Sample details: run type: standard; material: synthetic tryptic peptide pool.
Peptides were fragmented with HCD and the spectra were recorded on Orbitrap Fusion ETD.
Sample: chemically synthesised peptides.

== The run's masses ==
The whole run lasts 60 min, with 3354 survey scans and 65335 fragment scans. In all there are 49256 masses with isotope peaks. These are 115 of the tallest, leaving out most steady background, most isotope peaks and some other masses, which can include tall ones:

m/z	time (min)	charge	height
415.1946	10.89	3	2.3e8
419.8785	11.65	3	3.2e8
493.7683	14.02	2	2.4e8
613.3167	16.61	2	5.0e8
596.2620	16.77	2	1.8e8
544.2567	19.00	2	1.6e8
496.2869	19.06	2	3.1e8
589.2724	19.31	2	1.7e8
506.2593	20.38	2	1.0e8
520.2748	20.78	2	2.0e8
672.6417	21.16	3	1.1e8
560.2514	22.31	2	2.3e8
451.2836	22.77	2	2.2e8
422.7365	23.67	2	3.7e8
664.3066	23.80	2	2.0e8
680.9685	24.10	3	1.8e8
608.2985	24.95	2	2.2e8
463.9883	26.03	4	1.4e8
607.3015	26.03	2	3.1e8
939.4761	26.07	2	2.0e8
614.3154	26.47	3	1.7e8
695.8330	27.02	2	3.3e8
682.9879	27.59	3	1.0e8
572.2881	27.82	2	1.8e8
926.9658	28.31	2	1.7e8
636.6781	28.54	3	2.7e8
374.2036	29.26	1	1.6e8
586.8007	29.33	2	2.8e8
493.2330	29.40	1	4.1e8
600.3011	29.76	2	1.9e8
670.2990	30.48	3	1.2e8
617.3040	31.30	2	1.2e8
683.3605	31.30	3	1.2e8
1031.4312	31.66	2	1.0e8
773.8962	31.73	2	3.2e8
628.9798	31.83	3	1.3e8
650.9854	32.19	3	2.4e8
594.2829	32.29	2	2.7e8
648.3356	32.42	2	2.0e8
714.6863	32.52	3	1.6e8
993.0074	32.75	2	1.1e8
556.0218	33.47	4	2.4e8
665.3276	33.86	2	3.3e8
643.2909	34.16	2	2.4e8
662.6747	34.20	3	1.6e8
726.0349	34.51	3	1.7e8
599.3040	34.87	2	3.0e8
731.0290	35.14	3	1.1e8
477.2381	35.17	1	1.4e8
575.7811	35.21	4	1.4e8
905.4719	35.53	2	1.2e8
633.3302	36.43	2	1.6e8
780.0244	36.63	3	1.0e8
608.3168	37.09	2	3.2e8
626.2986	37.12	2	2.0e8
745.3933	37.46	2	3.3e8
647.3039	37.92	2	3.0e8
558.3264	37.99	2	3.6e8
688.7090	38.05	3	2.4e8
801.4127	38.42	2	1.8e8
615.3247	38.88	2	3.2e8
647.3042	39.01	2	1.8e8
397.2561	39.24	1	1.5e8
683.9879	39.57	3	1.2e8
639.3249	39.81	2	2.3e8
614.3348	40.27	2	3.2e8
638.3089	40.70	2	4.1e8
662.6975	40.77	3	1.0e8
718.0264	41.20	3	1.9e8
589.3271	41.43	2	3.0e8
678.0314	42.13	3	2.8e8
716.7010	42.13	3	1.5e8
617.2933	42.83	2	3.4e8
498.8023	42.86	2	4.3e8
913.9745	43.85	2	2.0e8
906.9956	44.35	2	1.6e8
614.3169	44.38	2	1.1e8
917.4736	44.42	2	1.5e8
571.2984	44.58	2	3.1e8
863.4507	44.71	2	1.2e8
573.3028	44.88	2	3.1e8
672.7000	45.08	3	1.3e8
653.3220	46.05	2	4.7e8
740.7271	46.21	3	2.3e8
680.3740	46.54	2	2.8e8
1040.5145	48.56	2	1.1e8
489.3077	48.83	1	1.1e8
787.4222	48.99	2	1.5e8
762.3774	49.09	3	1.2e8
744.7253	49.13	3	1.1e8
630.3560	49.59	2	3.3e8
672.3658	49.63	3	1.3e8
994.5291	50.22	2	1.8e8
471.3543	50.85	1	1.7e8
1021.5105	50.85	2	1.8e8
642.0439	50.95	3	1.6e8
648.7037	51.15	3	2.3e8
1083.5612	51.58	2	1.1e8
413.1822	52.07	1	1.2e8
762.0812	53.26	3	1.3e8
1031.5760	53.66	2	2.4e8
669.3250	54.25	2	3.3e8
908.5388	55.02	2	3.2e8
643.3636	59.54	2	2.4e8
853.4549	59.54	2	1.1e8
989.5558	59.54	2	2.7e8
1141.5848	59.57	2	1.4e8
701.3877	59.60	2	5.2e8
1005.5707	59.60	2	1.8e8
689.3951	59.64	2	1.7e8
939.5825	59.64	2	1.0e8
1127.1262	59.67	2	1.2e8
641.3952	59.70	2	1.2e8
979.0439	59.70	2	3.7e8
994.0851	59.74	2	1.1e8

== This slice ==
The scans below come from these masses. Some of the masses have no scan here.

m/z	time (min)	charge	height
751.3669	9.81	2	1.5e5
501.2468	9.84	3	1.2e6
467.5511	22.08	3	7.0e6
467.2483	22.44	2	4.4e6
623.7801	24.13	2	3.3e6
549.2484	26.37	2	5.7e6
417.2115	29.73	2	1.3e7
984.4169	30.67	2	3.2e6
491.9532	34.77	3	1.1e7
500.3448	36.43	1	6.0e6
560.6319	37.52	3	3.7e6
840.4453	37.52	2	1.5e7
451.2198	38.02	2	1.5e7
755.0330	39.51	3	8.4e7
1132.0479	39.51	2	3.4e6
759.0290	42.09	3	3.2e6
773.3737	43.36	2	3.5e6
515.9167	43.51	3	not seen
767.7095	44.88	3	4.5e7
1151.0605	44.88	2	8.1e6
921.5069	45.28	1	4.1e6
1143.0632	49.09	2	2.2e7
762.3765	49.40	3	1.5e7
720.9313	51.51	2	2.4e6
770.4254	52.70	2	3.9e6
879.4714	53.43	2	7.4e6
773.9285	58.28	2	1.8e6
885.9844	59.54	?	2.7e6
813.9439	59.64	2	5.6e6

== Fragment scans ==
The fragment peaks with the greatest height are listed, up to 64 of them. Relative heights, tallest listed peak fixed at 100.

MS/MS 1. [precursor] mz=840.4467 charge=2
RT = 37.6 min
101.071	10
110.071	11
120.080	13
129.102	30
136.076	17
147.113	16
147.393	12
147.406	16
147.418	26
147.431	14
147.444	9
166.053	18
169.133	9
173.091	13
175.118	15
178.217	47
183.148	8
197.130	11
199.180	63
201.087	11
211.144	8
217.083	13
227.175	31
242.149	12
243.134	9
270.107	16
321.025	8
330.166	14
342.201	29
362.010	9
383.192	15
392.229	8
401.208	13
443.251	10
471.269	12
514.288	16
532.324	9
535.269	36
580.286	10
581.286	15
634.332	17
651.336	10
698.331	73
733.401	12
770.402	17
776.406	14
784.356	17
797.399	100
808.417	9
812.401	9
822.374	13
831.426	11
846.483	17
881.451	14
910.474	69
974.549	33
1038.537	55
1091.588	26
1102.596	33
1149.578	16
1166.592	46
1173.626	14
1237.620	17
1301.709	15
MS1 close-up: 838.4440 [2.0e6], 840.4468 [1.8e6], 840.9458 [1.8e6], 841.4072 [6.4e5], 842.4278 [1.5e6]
Suggested sequence: LLDTAQQIVYRNVM[+15.9949]
ID confidence: secure, 99%
Interpreted peaks:
101.071,Q immonium
136.076,Y immonium
166.053,y1
173.091,int. TA
199.180,a2
217.083,int. DT
227.175,b2
242.149,int. QI
330.166,int. LDT
342.201,b3
401.208,int. LDTA
443.251,b4
471.269,y4-CH4SO
514.288,b5
532.324,int. IVYR
535.269,y4
634.332,y5-CH4SO
698.331,y5
733.401,y6-CH4SO
770.402,b7
797.399,y6
831.426,p-H2O(2+)
846.483,y7-CH4SO
910.474,y7
974.549,y8-CH4SO
1038.537,y8
1102.596,y9-CH4SO
1149.578,y9-NH3
1166.592,y9
1173.626,y10-CH4SO
1237.620,y10
1301.709,b11

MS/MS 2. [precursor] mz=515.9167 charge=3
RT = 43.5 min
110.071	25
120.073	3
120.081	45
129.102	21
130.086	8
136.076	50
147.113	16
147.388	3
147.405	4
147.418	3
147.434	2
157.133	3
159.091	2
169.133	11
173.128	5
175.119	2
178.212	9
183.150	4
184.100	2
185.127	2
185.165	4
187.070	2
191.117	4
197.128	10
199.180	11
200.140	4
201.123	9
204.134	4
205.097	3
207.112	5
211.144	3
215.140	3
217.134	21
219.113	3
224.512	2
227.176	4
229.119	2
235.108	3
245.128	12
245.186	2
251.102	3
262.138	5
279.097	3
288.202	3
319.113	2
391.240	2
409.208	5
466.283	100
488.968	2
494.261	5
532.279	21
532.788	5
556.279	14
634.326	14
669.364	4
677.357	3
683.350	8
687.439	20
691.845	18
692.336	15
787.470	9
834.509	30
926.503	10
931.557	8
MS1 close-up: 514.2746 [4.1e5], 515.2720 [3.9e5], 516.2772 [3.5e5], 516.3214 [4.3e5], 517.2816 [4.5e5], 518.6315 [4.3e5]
Suggested sequence: YDGFHGSIIFFDK
ID confidence: secure, 99%
Interpreted peaks:
110.071,H immonium
120.081,F immonium
129.102,y1-H2O
130.086,y1-NH3
136.076,Y immonium
147.113,y1
251.102,a2
262.138,y2
279.097,b2
409.208,y3
532.279,y9(2+)
532.788,y9(2+) 13C
556.279,y4
634.326,y11(2+)
669.364,y5
691.845,y12(2+)
692.336,y12(2+) 13C
926.503,y8

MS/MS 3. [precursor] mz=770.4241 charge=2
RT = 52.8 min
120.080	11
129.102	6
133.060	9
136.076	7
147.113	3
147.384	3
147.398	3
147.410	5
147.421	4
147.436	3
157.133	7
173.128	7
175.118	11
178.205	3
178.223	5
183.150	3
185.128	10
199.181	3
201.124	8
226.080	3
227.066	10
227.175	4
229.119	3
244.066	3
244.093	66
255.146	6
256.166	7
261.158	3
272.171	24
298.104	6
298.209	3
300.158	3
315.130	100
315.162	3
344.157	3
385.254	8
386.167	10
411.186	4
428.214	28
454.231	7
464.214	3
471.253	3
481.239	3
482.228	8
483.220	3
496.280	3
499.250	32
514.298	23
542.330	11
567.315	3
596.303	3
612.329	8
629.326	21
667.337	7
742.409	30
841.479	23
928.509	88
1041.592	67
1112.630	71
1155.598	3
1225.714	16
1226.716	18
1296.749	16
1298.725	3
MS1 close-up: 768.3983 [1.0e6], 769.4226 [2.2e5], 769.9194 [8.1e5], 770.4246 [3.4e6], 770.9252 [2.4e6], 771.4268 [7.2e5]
Suggested sequence: DQALAISVLDELPR
ID confidence: secure, 99%
Interpreted peaks:
157.133,int. AL-CO
173.128,int. IS-CO
175.118,y1
185.128,int. AL
201.124,int. IS
226.080,b2-H2O
227.066,b2-NH3
229.119,int. LD
244.093,b2
255.146,y2-NH3
256.166,int. ALA
272.171,y2
298.104,b3-NH3
298.209,int. LAI
315.130,b3
385.254,y3
411.186,b4-NH3
428.214,b4
471.253,a5
481.239,b5-H2O
482.228,b5-NH3
496.280,y4-H2O
499.250,b5
514.298,y4
612.329,b6
629.326,y5
742.409,y6
841.479,y7
928.509,y8
1041.592,y9
1112.630,y10
1155.598,b11
1225.714,y11
1226.716,y11 13C
1296.749,y12

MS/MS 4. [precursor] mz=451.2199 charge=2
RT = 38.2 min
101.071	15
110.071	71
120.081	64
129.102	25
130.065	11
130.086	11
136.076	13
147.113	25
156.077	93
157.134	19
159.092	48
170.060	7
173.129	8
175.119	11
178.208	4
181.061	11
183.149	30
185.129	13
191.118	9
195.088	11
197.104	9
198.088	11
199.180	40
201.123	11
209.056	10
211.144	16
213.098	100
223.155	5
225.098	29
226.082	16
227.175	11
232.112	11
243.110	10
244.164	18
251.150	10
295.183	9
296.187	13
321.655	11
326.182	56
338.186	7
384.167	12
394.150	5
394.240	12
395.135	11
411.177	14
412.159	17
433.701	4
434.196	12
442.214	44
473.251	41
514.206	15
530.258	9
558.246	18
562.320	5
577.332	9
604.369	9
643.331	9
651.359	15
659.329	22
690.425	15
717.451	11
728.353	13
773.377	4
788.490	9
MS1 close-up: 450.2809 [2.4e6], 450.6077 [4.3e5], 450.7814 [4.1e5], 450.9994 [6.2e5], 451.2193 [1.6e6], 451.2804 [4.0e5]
Suggested sequence: QNWFLGH
ID confidence: secure, 99%
Interpreted peaks:
101.071,a1
110.071,H immonium
120.081,F immonium
156.077,y1
159.092,W immonium
195.088,y2-H2O
213.098,y2
225.098,b2-H2O
226.082,b2-NH3
243.110,b2
326.182,y3
411.177,b3-H2O
412.159,b3-NH3
442.214,p-H2O(2+)
473.251,y4
558.246,b4-H2O
659.329,y5
728.353,b6-H2O
773.377,y6

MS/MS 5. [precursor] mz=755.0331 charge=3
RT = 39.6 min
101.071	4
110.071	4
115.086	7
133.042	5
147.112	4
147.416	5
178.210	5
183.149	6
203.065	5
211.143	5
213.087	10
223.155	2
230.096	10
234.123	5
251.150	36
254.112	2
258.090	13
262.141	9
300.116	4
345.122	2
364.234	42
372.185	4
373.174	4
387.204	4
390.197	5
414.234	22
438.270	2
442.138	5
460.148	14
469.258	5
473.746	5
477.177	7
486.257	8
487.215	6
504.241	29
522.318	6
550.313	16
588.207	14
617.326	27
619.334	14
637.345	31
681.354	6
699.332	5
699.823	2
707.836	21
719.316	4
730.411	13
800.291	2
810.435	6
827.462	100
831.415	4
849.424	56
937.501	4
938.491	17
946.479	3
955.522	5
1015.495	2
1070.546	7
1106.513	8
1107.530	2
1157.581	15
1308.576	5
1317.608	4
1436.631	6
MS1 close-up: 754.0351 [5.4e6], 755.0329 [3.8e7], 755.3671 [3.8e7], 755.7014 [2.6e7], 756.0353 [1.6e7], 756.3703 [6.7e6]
Suggested sequence: LHLWSPDPC[+57.0215]SDQPLLNQDK
ID confidence: secure, 99%
Interpreted peaks:
101.071,Q immonium
110.071,H immonium
133.042,C(cam) immonium
147.112,y1
183.149,int. PL-CO
203.065,int. SD
211.143,int. PL
213.087,int. PD
223.155,a2
230.096,int. PC[+57.0215]-CO
251.150,b2
258.090,int. PC[+57.0215]
262.141,y2
300.116,int. SPD
345.122,int. PC[+57.0215]S
364.234,b3
372.185,y3-H2O
373.174,y3-NH3
387.204,int. LWS
390.197,y3
414.234,y7(2+)
438.270,int. PLLN
460.148,int. DPC[+57.0215]S
469.258,y8-H2O(2+)
473.746,b8(2+)
487.215,y4-NH3
504.241,y4
522.318,a4
550.313,b4
588.207,int. PC[+57.0215]SDQ
617.326,y5
619.334,b5-H2O
637.345,b5
681.354,int. PLLNQD
707.836,y12(2+)
730.411,y6
810.435,y7-NH3
827.462,y7
831.415,b7-H2O
849.424,b7
937.501,y8-H2O
938.491,y8-NH3
946.479,b8
955.522,y8
1070.546,y9
1106.513,b9
1107.530,b9 13C
1157.581,y10
1308.576,b11
1317.608,y11
1436.631,b12

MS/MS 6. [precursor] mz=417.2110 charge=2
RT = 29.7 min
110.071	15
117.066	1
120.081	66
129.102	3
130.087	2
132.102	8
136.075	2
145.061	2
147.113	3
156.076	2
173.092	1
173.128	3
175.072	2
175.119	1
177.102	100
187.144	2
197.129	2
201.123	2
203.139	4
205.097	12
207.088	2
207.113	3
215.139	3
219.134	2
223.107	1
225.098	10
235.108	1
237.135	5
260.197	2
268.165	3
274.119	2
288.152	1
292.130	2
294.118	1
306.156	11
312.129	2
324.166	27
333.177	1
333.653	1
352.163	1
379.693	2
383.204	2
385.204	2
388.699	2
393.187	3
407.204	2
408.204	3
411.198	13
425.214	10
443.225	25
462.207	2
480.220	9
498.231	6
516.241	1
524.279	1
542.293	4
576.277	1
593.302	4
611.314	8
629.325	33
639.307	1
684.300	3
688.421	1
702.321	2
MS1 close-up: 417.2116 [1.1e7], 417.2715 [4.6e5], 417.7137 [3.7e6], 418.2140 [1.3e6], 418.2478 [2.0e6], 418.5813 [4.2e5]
Suggested sequence: GFSVHSSL
ID confidence: secure, 99%
Interpreted peaks:
110.071,H immonium
120.081,F immonium
132.102,y1
175.072,int. SS
177.102,a2
201.123,y2-H2O
205.097,b2
207.088,int. HS-H2O
207.113,int. FS-CO
219.134,y2
225.098,int. HS
235.108,int. FS
237.135,int. VH
274.119,b3-H2O
288.152,y3-H2O
292.130,b3
294.118,int. HSS-H2O
306.156,int. SVH-H2O
312.129,int. HSS
324.166,int. SVH
379.693,y7-H2O(2+)
388.699,y7(2+)
408.204,p-H2O(2+)
411.198,int. SVHS
425.214,y4-H2O
443.225,y4
524.279,y5-H2O
542.293,y5
611.314,y6-H2O
629.325,y6
702.321,b7

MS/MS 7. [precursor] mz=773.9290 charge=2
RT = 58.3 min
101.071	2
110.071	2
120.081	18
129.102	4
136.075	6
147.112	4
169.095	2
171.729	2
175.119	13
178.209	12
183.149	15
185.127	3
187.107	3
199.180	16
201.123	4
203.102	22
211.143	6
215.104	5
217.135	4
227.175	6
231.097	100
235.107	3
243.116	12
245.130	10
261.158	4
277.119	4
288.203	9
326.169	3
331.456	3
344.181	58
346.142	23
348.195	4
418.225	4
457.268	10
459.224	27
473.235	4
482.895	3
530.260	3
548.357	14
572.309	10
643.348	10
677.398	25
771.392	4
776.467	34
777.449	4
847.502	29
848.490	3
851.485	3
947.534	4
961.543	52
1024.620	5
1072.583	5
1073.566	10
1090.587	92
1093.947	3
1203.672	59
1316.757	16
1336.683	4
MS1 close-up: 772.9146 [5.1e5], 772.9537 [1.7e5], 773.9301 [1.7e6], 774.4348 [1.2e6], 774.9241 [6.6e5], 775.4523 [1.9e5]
Suggested sequence: TEIIENAVEFILR
ID confidence: secure, 99%
Interpreted peaks:
120.081,F immonium
175.119,y1
199.180,int. II-CO
203.102,a2
227.175,int. II
231.097,b2
261.158,int. FI
277.119,int. EF
288.203,y2
326.169,b3-H2O
344.181,b3
457.268,b4
548.357,y4
677.398,y5
771.392,b7
776.467,y6
847.502,y7
961.543,y8
1072.583,y9-H2O
1073.566,y9-NH3
1090.587,y9
1203.672,y10
1316.757,y11

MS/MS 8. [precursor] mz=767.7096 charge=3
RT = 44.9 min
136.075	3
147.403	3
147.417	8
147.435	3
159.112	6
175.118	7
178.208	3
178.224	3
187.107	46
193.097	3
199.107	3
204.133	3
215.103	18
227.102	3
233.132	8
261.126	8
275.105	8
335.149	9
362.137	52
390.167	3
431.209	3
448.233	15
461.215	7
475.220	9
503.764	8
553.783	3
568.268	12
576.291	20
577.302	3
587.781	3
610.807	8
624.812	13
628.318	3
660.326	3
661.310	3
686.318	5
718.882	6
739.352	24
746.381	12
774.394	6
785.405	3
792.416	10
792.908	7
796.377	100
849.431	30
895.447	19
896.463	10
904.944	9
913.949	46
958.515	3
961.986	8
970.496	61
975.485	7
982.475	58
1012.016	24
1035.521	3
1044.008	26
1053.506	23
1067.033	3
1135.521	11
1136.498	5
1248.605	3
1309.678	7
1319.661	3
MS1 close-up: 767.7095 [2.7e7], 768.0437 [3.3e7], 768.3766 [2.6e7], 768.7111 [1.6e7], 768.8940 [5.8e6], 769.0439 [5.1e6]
Suggested sequence: DVM[+15.9949]LENFRNLASVGYQLC[+57.0215]R
ID confidence: secure, 99%
Interpreted peaks:
136.075,Y immonium
175.118,y1
187.107,a2
215.103,b2
233.132,int. M[+15.9949]L-CO
261.126,int. M[+15.9949]L
335.149,y2
362.137,b3
390.167,int. M[+15.9949]LE
431.209,y3-NH3
448.233,y3
475.220,b4
568.268,b9(2+)
576.291,y4
577.302,y4 13C
624.812,b10(2+)
660.326,b11(2+)
718.882,y12(2+)
739.352,y5
746.381,p-CH4SO(3+)
792.416,y13(2+)
792.908,y13(2+) 13C
796.377,y6
849.431,y14(2+)
895.447,y7
896.463,y7 13C
904.944,y15-H2O(2+)
913.949,y15(2+)
961.986,y16-NH3(2+)
970.496,y16(2+)
975.485,b17-NH3(2+)
982.475,y8
1012.016,y17-CH4SO(2+)
1035.521,y9-H2O
1044.008,y17(2+)
1053.506,y9
1135.521,b9
1248.605,b10
1319.661,b11

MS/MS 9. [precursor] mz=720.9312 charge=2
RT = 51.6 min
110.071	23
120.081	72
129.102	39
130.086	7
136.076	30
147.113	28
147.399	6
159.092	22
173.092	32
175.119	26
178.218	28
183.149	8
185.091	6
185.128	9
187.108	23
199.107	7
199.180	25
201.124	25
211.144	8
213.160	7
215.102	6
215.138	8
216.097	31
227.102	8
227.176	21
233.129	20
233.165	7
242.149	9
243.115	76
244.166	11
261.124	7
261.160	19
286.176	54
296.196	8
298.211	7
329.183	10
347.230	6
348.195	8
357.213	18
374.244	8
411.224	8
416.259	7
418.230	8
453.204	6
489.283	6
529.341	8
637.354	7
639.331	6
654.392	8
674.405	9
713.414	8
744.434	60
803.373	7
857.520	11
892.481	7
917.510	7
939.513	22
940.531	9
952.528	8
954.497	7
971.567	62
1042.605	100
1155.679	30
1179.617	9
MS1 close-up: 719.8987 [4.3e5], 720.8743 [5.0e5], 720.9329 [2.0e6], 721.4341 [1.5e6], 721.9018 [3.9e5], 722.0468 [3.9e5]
Suggested sequence: TALIANLSQILQR
ID confidence: secure, 99%
Interpreted peaks:
173.092,b2
175.119,y1
286.176,b3
298.211,int. ALI
329.183,int. LSQ
416.259,y3
529.341,y4
744.434,y6
857.520,y7
971.567,y8
1042.605,y9
1155.679,y10

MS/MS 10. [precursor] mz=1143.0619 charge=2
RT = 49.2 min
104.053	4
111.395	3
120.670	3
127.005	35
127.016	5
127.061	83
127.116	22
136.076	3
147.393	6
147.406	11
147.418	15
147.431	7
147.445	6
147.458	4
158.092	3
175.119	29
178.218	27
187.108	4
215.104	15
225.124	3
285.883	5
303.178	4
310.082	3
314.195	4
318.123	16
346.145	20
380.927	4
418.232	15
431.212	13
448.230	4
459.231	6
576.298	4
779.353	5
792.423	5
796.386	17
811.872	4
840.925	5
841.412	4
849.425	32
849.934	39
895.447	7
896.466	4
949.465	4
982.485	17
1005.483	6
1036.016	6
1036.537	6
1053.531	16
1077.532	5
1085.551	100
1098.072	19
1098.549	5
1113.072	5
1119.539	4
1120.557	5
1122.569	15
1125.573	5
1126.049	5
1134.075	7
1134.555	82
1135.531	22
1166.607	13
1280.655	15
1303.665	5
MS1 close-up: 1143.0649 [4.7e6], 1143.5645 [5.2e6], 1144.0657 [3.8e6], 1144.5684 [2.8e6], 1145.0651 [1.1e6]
Compared with scan 8, the neutral mass is about 16.00 Da lighter. Shared peaks include that scan's y1, y3, y4, y6, y7, y8, y13(2+) and y14(2+). Moved by the same mass, divided by the ion's charge: that scan's b3 to 346.145, b4 to 459.231, b9 to 1119.539, b11 to 1303.665, y17(2+) to 1036.016.
Suggested sequence: DVMLENFRNLASVGYQLC[+57.0215]R
ID confidence: secure, 99%
Interpreted peaks:
104.053,M immonium
136.076,Y immonium
158.092,y1-NH3
175.119,y1
187.108,a2
215.104,b2
318.123,y2-NH3
346.145,b3
431.212,y3-NH3
448.230,y3
459.231,b4
576.298,y4
779.353,y6-NH3
792.423,y13(2+)
796.386,y6
840.925,y14-NH3(2+)
849.425,y14(2+)
849.934,y14(2+) 13C
895.447,y7
982.485,y8
1005.483,b8
1036.016,y17(2+)
1053.531,y9
1085.551,y18(2+)
1119.539,b9
1120.557,b9 13C
1134.075,p-H2O(2+)
1134.555,p-NH3(2+)
1166.607,y10
1280.655,y11
1303.665,b11

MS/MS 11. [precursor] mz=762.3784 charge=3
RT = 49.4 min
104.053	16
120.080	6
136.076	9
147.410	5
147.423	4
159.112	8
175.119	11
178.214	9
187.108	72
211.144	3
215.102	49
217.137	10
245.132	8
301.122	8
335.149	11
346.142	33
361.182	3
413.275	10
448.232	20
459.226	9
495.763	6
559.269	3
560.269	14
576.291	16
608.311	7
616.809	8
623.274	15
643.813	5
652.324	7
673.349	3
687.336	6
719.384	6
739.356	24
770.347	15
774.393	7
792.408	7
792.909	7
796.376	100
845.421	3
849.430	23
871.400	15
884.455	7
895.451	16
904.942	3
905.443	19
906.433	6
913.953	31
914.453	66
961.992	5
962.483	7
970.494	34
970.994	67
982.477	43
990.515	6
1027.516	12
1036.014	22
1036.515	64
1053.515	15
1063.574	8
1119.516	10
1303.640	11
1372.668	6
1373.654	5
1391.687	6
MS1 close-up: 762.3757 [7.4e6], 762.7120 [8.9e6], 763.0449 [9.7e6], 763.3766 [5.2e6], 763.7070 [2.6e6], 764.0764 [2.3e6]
The same neutral mass as scan 10, in a different charge state and at about the same time. The peaks in common include scan 10's y4, y6, y7, y8, y9, y13(2+), y14(2+) and y17(2+).
Suggested sequence: DVMLENFRNLASVGYQLC[+57.0215]R
ID confidence: secure, 99%
Interpreted peaks:
104.053,M immonium
120.080,F immonium
136.076,Y immonium
175.119,y1
187.108,a2
215.102,b2
217.137,int. ML-CO
245.132,int. ML
335.149,y2
346.142,b3
448.232,y3
459.226,b4
559.269,y4-NH3
560.269,b9(2+)
576.291,y4
616.809,b10(2+)
643.813,b11-NH3(2+)
652.324,b11(2+)
739.356,y5
792.408,y13(2+)
792.909,y13(2+) 13C
796.376,y6
849.430,y14(2+)
895.451,y7
904.942,y15-H2O(2+)
905.443,y15-NH3(2+)
913.953,y15(2+)
914.453,y15(2+) 13C
970.494,y16(2+)
970.994,y16(2+) 13C
982.477,y8
1036.014,y17(2+)
1053.515,y9
1119.516,b9
1303.640,b11
1372.668,b12-H2O
1373.654,b12-NH3

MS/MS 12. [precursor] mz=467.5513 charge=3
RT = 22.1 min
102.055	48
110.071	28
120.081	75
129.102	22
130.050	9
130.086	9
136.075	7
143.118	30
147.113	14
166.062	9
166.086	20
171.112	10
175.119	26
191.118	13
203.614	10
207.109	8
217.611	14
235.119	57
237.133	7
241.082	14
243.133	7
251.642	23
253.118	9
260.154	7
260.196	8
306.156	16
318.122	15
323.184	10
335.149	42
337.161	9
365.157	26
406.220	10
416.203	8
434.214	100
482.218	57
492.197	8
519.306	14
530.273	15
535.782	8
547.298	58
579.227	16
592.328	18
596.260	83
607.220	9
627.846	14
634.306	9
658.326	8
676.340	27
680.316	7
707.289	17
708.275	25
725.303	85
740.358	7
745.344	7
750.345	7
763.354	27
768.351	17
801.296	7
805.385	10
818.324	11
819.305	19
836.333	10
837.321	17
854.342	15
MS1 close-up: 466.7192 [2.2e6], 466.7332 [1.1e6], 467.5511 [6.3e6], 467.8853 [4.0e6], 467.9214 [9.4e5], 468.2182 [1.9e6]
Suggested sequence: PHAQLEENFC[+57.0215]R
ID confidence: secure, 99%
Interpreted peaks:
102.055,E immonium
110.071,H immonium
120.081,F immonium
175.119,y1
217.611,b4(2+)
235.119,b2
243.133,int. LE
306.156,b3
318.122,y2-NH3
335.149,y2
337.161,int. HAQ
406.220,a4
416.203,b4-H2O
434.214,b4
482.218,y3
519.306,a5
530.273,b5-NH3
547.298,b5
596.260,y4
658.326,b6-H2O
676.340,b6
707.289,y5-H2O
708.275,y5-NH3
725.303,y5
805.385,b7
836.333,y6-H2O
837.321,y6-NH3
854.342,y6

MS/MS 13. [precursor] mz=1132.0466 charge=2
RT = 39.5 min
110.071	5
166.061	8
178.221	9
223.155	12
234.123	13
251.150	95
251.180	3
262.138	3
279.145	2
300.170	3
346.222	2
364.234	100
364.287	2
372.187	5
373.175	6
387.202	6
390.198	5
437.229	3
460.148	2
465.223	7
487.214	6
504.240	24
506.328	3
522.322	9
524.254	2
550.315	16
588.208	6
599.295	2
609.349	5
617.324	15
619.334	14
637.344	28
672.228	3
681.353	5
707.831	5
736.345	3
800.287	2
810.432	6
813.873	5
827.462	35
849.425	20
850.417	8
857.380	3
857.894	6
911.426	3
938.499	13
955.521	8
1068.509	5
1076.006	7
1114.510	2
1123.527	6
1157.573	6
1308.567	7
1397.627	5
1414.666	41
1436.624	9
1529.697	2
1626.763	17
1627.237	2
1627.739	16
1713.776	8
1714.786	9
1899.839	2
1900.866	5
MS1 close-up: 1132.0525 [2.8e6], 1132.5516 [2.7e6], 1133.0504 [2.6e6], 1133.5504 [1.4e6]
The same neutral mass as scan 5, in a different charge state and at about the same time. Shared peaks include that scan's y2, y3, y4, y5, y7, y8, y10 and y12(2+).
Suggested sequence: LHLWSPDPC[+57.0215]SDQPLLNQDK
ID confidence: secure, 99%
Interpreted peaks:
110.071,H immonium
223.155,a2
251.150,b2
262.138,y2
300.170,int. LW
346.222,b3-H2O
364.234,b3
372.187,y3-H2O
373.175,y3-NH3
387.202,int. LWS
390.198,y3
437.229,int. HLW
460.148,int. DPC[+57.0215]S
487.214,y4-NH3
504.240,y4
522.322,a4
524.254,int. HLWS
550.315,b4
588.208,int. PC[+57.0215]SDQ
609.349,a5
617.324,y5
619.334,b5-H2O
637.344,b5
672.228,int. PDPC[+57.0215]SD
681.353,int. PLLNQD
707.831,y12(2+)
810.432,y7-NH3
813.873,y14(2+)
827.462,y7
849.425,b7
850.417,b7 13C
938.499,y8-NH3
955.521,y8
1123.527,p-NH3(2+)
1157.573,y10
1308.567,b11
1397.627,y12-NH3
1414.666,y12
1436.624,b12
1529.697,y13
1713.776,y15
1714.786,y15 13C
1899.839,y16

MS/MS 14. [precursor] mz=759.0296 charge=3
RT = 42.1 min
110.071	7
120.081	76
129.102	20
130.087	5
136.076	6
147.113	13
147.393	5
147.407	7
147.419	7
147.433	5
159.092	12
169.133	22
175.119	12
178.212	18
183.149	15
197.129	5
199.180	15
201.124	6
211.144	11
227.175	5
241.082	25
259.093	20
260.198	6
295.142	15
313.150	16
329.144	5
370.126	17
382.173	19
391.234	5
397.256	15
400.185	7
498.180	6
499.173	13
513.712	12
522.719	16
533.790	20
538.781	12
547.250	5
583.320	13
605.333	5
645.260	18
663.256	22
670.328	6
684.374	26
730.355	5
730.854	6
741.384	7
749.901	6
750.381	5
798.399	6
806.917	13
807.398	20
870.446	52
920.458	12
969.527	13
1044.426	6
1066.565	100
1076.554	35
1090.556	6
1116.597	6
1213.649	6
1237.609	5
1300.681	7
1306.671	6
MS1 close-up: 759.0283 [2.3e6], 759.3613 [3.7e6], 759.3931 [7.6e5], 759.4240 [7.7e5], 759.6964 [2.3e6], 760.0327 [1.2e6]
Suggested sequence: QEEEFPSQSFPVWTADHLK
ID confidence: secure, 99%
Interpreted peaks:
110.071,H immonium
120.081,F immonium
129.102,y1-H2O
130.087,y1-NH3
147.113,y1
159.092,W immonium
169.133,int. PV-CO
197.129,int. PV
241.082,b2-NH3
259.093,int. EE
260.198,y2
295.142,int. PSQ-H2O
313.150,int. PSQ
370.126,b3-NH3
397.256,y3
400.185,int. PSQS
498.180,b4-H2O
499.173,b4-NH3
533.790,y9(2+)
547.250,int. PSQSF
583.320,y5
645.260,b5-H2O
663.256,b5
670.328,int. PVWTAD
684.374,y6
798.399,y14-NH3(2+)
806.917,y14(2+)
870.446,y7
969.527,y8
1044.426,b9-H2O
1066.565,y9
1213.649,y10
1300.681,y11

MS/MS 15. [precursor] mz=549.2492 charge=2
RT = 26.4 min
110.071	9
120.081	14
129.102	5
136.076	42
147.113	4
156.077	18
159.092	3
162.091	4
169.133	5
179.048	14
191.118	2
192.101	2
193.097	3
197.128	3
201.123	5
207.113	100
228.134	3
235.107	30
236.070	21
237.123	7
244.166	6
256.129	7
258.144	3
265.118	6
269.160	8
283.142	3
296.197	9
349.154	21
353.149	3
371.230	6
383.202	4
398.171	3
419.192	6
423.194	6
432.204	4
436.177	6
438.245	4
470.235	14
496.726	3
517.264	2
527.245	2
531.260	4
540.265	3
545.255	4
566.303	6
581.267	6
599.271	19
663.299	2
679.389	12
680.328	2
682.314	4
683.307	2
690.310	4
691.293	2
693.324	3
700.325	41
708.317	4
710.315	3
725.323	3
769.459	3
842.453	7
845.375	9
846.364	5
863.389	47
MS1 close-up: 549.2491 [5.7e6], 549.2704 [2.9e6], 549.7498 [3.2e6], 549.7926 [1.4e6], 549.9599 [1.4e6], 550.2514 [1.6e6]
Suggested sequence: SFYTESNLH
ID confidence: secure, 99%
Interpreted peaks:
110.071,H immonium
120.081,F immonium
136.076,Y immonium
156.077,y1
207.113,a2
228.134,int. NL
235.107,b2
237.123,int. YT-CO
265.118,int. YT
269.160,y2
383.202,y3
398.171,b3
423.194,y7-H2O(2+)
470.235,y4
496.726,y8-H2O(2+)
581.267,y5-H2O
599.271,y5
682.314,y6-H2O
683.307,y6-H2O 13C
700.325,y6
845.375,y7-H2O
846.364,y7-NH3
863.389,y7

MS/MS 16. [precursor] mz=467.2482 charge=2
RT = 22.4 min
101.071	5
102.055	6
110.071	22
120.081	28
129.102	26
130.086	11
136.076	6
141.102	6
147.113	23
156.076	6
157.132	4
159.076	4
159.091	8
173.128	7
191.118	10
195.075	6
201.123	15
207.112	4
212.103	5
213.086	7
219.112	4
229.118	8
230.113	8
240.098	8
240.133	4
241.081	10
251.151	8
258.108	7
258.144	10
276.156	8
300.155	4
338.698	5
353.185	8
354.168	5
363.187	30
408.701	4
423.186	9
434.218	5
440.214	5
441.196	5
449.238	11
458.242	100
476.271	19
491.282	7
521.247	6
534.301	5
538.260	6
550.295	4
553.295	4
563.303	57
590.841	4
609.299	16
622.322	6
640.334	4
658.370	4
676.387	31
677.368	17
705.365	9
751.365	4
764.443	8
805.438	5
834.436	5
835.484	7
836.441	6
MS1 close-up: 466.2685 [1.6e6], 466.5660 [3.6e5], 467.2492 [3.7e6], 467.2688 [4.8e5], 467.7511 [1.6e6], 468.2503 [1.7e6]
Suggested sequence: QELSLSEK
ID confidence: secure, 99%
Interpreted peaks:
101.071,a1
102.055,E immonium
129.102,y1-H2O
130.086,y1-NH3
147.113,y1
173.128,int. LS-CO
201.123,int. LS
230.113,a2
240.098,b2-H2O
241.081,b2-NH3
258.108,b2
258.144,y2-H2O
276.156,y2
338.698,y6(2+)
353.185,b3-H2O
354.168,b3-NH3
363.187,y3
440.214,b4-H2O
441.196,b4-NH3
476.271,y4
553.295,b5-H2O
563.303,y5
640.334,b6-H2O
676.387,y6

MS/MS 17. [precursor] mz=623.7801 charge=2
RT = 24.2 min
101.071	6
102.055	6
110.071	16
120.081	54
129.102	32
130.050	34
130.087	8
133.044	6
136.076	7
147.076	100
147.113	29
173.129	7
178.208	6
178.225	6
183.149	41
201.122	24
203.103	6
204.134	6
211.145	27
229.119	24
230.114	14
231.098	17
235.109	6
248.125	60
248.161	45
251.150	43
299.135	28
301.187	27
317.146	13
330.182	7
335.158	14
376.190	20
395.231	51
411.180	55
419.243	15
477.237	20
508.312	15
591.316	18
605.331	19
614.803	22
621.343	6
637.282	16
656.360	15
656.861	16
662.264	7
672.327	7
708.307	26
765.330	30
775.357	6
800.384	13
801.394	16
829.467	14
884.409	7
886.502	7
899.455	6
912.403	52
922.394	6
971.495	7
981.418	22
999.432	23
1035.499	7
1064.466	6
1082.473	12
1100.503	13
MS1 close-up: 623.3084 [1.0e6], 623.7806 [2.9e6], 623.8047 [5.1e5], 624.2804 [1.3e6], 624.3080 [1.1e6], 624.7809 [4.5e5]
Suggested sequence: LHC[+57.0215]PEAGFSTQ
ID confidence: secure, 99%
Interpreted peaks:
101.071,Q immonium
102.055,E immonium
110.071,H immonium
120.081,F immonium
130.050,y1-NH3
133.044,C(cam) immonium
147.076,y1
230.114,y2-H2O
231.098,y2-NH3
235.109,int. FS
248.125,y2
251.150,b2
317.146,y3-H2O
335.158,y3
411.180,b3
637.282,b5
708.307,b6
765.330,b7
884.409,a8
912.403,b8
981.418,b9-H2O
999.432,b9
1082.473,b10-H2O
1100.503,b10

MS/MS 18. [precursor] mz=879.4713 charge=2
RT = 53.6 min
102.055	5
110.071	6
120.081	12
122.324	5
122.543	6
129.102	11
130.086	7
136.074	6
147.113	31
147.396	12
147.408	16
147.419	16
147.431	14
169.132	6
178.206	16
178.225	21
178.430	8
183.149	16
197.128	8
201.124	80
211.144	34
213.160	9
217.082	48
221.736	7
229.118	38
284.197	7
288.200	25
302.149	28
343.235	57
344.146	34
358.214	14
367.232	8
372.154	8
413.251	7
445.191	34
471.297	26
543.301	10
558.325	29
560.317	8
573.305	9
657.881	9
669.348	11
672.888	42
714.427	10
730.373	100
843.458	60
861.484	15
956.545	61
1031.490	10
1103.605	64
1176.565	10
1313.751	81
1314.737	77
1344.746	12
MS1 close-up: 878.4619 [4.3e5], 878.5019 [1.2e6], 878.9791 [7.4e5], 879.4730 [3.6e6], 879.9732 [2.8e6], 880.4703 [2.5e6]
Suggested sequence: IDTDPLFLLGDSQPVK
ID confidence: secure, 98%
Interpreted peaks:
120.081,F immonium
129.102,y1-H2O
130.086,y1-NH3
147.113,y1
169.132,int. PV-CO
183.149,int. PL-CO
197.128,int. PV
201.124,a2
211.144,int. PL
217.082,int. DT
229.118,b2
284.197,int. LLG
343.235,y3
358.214,int. PLF
445.191,b4
471.297,y4
543.301,y10-H2O(2+)
558.325,y5
730.373,y7
843.458,y8
956.545,y9
1103.605,y10
1313.751,y12
1314.737,y12 13C

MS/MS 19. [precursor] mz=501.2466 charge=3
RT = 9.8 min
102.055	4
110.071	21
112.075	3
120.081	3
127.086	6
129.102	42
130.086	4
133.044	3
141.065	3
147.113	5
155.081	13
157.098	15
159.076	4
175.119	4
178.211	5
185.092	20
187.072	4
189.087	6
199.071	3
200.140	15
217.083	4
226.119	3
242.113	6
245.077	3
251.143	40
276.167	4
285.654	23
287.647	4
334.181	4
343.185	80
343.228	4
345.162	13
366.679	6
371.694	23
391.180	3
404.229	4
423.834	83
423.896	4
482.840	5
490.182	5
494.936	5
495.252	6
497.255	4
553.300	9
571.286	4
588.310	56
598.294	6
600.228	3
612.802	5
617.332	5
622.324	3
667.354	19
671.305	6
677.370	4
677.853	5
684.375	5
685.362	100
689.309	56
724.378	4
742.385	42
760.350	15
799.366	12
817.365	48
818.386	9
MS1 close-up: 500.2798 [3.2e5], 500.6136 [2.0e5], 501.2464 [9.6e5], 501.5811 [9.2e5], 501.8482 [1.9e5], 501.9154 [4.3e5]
Suggested sequence: AKASSEDAGPSPQTR
ID confidence: secure, 99%
Interpreted peaks:
102.055,E immonium
127.086,b3-H2O(2+)
141.065,int. AS-H2O
155.081,int. GP
157.098,int. PS-CO
159.076,int. AS
175.119,y1
185.092,int. PS
187.072,int. DA
189.087,int. SE-CO
199.071,int. SE-H2O
200.140,b2
217.083,int. SE
226.119,int. PQ
242.113,int. GPS
245.077,int. ED
251.143,y4(2+)
276.167,y2
285.654,y5-H2O(2+)
287.647,b6(2+)
334.181,y6-H2O(2+)
343.185,y6(2+)
345.162,b7(2+)
371.694,y7(2+)
404.229,y3
571.286,y5-NH3
588.310,y5
667.354,y6-H2O
671.305,b7-H2O
685.362,y6
689.309,b7
724.378,y7-H2O
742.385,y7
760.350,b8
799.366,b9-H2O
817.365,b9

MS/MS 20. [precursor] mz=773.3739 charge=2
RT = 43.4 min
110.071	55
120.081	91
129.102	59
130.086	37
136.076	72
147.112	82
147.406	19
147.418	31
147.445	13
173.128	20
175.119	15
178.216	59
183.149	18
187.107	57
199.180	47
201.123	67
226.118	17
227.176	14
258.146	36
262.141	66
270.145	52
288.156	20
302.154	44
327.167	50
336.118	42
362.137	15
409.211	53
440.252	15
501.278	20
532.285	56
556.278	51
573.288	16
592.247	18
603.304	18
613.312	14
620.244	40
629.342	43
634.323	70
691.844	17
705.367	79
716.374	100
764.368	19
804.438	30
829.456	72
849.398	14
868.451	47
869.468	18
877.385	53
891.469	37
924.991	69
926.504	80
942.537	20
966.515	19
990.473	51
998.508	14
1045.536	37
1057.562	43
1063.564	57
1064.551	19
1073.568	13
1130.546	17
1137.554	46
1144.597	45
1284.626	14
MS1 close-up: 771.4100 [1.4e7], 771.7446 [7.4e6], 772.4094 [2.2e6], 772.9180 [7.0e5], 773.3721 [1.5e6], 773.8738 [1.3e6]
The same neutral mass as scan 2, in a different charge state and at about the same time. Shared peaks include that scan's y1, y2, y3, y4, y8, y9(2+), y11(2+) and y12(2+).
Suggested sequence: YDGFHGSIIFFDK
ID confidence: secure, 99%
Interpreted peaks:
110.071,H immonium
120.081,F immonium
129.102,y1-H2O
130.086,y1-NH3
136.076,Y immonium
147.112,y1
173.128,int. SI-CO
199.180,int. II-CO
201.123,int. SI
227.176,int. II
258.146,int. GSI
262.141,y2
336.118,b3
409.211,y3
532.285,y9(2+)
556.278,y4
592.247,a5
620.244,b5
634.323,y11(2+)
691.844,y12(2+)
764.368,p-H2O(2+)
849.398,a8
869.468,y7
877.385,b8
926.504,y8
990.473,b9
1045.536,y9-H2O
1063.564,y9
1064.551,y9 13C
1137.554,b10
1284.626,b11

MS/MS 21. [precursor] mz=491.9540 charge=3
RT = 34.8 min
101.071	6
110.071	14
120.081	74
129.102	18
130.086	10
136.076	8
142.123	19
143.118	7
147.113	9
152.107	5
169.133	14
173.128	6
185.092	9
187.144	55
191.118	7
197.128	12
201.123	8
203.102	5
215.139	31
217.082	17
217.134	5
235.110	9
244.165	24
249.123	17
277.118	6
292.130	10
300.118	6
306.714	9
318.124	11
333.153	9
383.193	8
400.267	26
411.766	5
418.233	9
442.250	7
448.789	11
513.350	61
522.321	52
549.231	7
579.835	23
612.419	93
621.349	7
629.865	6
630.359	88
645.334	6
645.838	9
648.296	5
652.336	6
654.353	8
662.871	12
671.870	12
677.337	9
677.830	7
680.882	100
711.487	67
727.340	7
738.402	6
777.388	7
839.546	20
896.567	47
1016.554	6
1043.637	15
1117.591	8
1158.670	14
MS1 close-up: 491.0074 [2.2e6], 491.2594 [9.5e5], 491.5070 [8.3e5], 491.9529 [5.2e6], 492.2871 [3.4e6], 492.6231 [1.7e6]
Suggested sequence: ITTDFGQVVLRPK
ID confidence: secure, 99%
Interpreted peaks:
101.071,Q immonium
120.081,F immonium
129.102,y1-H2O
130.086,y1-NH3
147.113,y1
185.092,int. TT-H2O
187.144,a2
197.128,b2-H2O
203.102,int. TT
215.139,b2
217.082,int. TD
244.165,y2
300.118,int. TTD-H2O
306.714,y5(2+)
318.124,int. TTD
333.153,int. FGQ
400.267,y3
411.766,y7-NH3(2+)
448.789,y8(2+)
513.350,y4
522.321,y9(2+)
579.835,y10(2+)
612.419,y5
621.349,y11-H2O(2+)
630.359,y11(2+)
680.882,y12(2+)
711.487,y6
839.546,y7
896.567,y8
1043.637,y9
1158.670,y10

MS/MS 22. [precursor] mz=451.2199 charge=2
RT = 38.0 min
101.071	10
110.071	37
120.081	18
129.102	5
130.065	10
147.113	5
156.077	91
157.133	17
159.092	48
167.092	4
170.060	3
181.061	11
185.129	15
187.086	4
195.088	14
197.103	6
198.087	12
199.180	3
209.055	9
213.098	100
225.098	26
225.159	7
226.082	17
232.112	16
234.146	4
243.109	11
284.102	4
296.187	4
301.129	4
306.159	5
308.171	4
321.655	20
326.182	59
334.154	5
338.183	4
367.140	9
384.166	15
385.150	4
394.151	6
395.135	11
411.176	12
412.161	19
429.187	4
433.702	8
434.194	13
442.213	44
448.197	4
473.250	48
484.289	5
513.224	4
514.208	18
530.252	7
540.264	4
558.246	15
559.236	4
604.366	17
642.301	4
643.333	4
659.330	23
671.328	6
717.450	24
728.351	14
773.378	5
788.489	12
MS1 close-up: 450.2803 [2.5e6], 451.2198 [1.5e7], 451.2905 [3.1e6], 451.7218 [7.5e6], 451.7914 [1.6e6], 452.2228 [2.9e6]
Same precursor as scan 4 and at about the same time. Recurring here: that scan's b2, y1, y2, y3, y4, y5 and y6.
Suggested sequence: QNWFLGH
ID confidence: secure, 99%
Interpreted peaks:
101.071,a1
110.071,H immonium
120.081,F immonium
156.077,y1
159.092,W immonium
195.088,y2-H2O
213.098,y2
225.098,b2-H2O
226.082,b2-NH3
243.109,b2
301.129,int. NW
306.159,int. WF-CO
308.171,y3-H2O
326.182,y3
334.154,int. WF
411.176,b3-H2O
412.161,b3-NH3
429.187,b3
442.213,p-H2O(2+)
448.197,int. NWF
473.250,y4
558.246,b4-H2O
659.330,y5
671.328,b5-H2O
728.351,b6-H2O
773.378,y6

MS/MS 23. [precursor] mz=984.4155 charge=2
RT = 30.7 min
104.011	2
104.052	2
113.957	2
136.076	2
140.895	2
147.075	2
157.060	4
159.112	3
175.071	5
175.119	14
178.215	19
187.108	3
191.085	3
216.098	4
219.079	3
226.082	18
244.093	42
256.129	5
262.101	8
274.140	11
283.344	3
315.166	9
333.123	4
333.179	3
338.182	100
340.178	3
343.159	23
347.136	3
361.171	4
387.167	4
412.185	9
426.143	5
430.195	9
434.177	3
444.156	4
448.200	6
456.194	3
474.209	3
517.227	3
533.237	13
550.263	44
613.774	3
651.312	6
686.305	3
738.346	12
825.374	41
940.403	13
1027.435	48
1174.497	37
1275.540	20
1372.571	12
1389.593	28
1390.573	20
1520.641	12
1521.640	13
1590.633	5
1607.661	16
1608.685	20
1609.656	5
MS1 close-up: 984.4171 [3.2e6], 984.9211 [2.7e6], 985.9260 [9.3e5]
Suggested sequence: SSSVSMNTFSDSSTPDYR
ID confidence: secure, 99%
Interpreted peaks:
104.052,M immonium
136.076,Y immonium
147.075,a2
157.060,b2-H2O
159.112,int. SV-CO
175.071,b2
175.119,y1
187.108,int. SV
191.085,int. SM-CO
216.098,int. NT
219.079,int. SM
244.093,b3-H2O
256.129,int. SSV-H2O
262.101,b3
274.140,int. SSV
333.123,int. SMN
333.179,a4
338.182,y2
343.159,b4-H2O
347.136,int. MNT
361.171,b4
430.195,b5-H2O
448.200,b5
533.237,y4-NH3
550.263,y4
651.312,y5
686.305,y12-H2O(2+)
738.346,y6
825.374,y7
940.403,y8
1027.435,y9
1174.497,y10
1275.540,y11
1372.571,y12-NH3
1389.593,y12
1520.641,y13
1521.640,y13 13C
1590.633,y14-NH3
1607.661,y14
1608.685,y14 13C

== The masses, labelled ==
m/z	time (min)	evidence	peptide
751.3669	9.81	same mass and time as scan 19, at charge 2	AKASSEDAGPSPQTR
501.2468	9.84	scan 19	AKASSEDAGPSPQTR
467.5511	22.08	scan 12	PHAQLEENFC[+57.0215]R
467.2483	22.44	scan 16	QELSLSEK
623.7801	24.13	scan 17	LHC[+57.0215]PEAGFSTQ
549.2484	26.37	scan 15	SFYTESNLH
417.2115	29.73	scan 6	GFSVHSSL
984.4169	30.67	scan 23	SSSVSMNTFSDSSTPDYR
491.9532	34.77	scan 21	ITTDFGQVVLRPK
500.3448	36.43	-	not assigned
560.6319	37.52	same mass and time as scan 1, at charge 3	LLDTAQQIVYRNVM[+15.9949]
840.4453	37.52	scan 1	LLDTAQQIVYRNVM[+15.9949]
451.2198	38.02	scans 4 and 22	QNWFLGH
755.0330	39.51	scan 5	LHLWSPDPC[+57.0215]SDQPLLNQDK
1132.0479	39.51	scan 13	LHLWSPDPC[+57.0215]SDQPLLNQDK
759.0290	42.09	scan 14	QEEEFPSQSFPVWTADHLK
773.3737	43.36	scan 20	YDGFHGSIIFFDK
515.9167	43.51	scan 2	YDGFHGSIIFFDK
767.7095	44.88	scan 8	DVM[+15.9949]LENFRNLASVGYQLC[+57.0215]R
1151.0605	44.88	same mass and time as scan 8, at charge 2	DVM[+15.9949]LENFRNLASVGYQLC[+57.0215]R
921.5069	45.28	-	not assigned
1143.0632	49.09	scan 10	DVMLENFRNLASVGYQLC[+57.0215]R
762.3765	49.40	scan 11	DVMLENFRNLASVGYQLC[+57.0215]R
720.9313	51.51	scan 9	TALIANLSQILQR
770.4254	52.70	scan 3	DQALAISVLDELPR
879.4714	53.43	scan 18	IDTDPLFLLGDSQPVK
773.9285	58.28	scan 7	TEIIENAVEFILR
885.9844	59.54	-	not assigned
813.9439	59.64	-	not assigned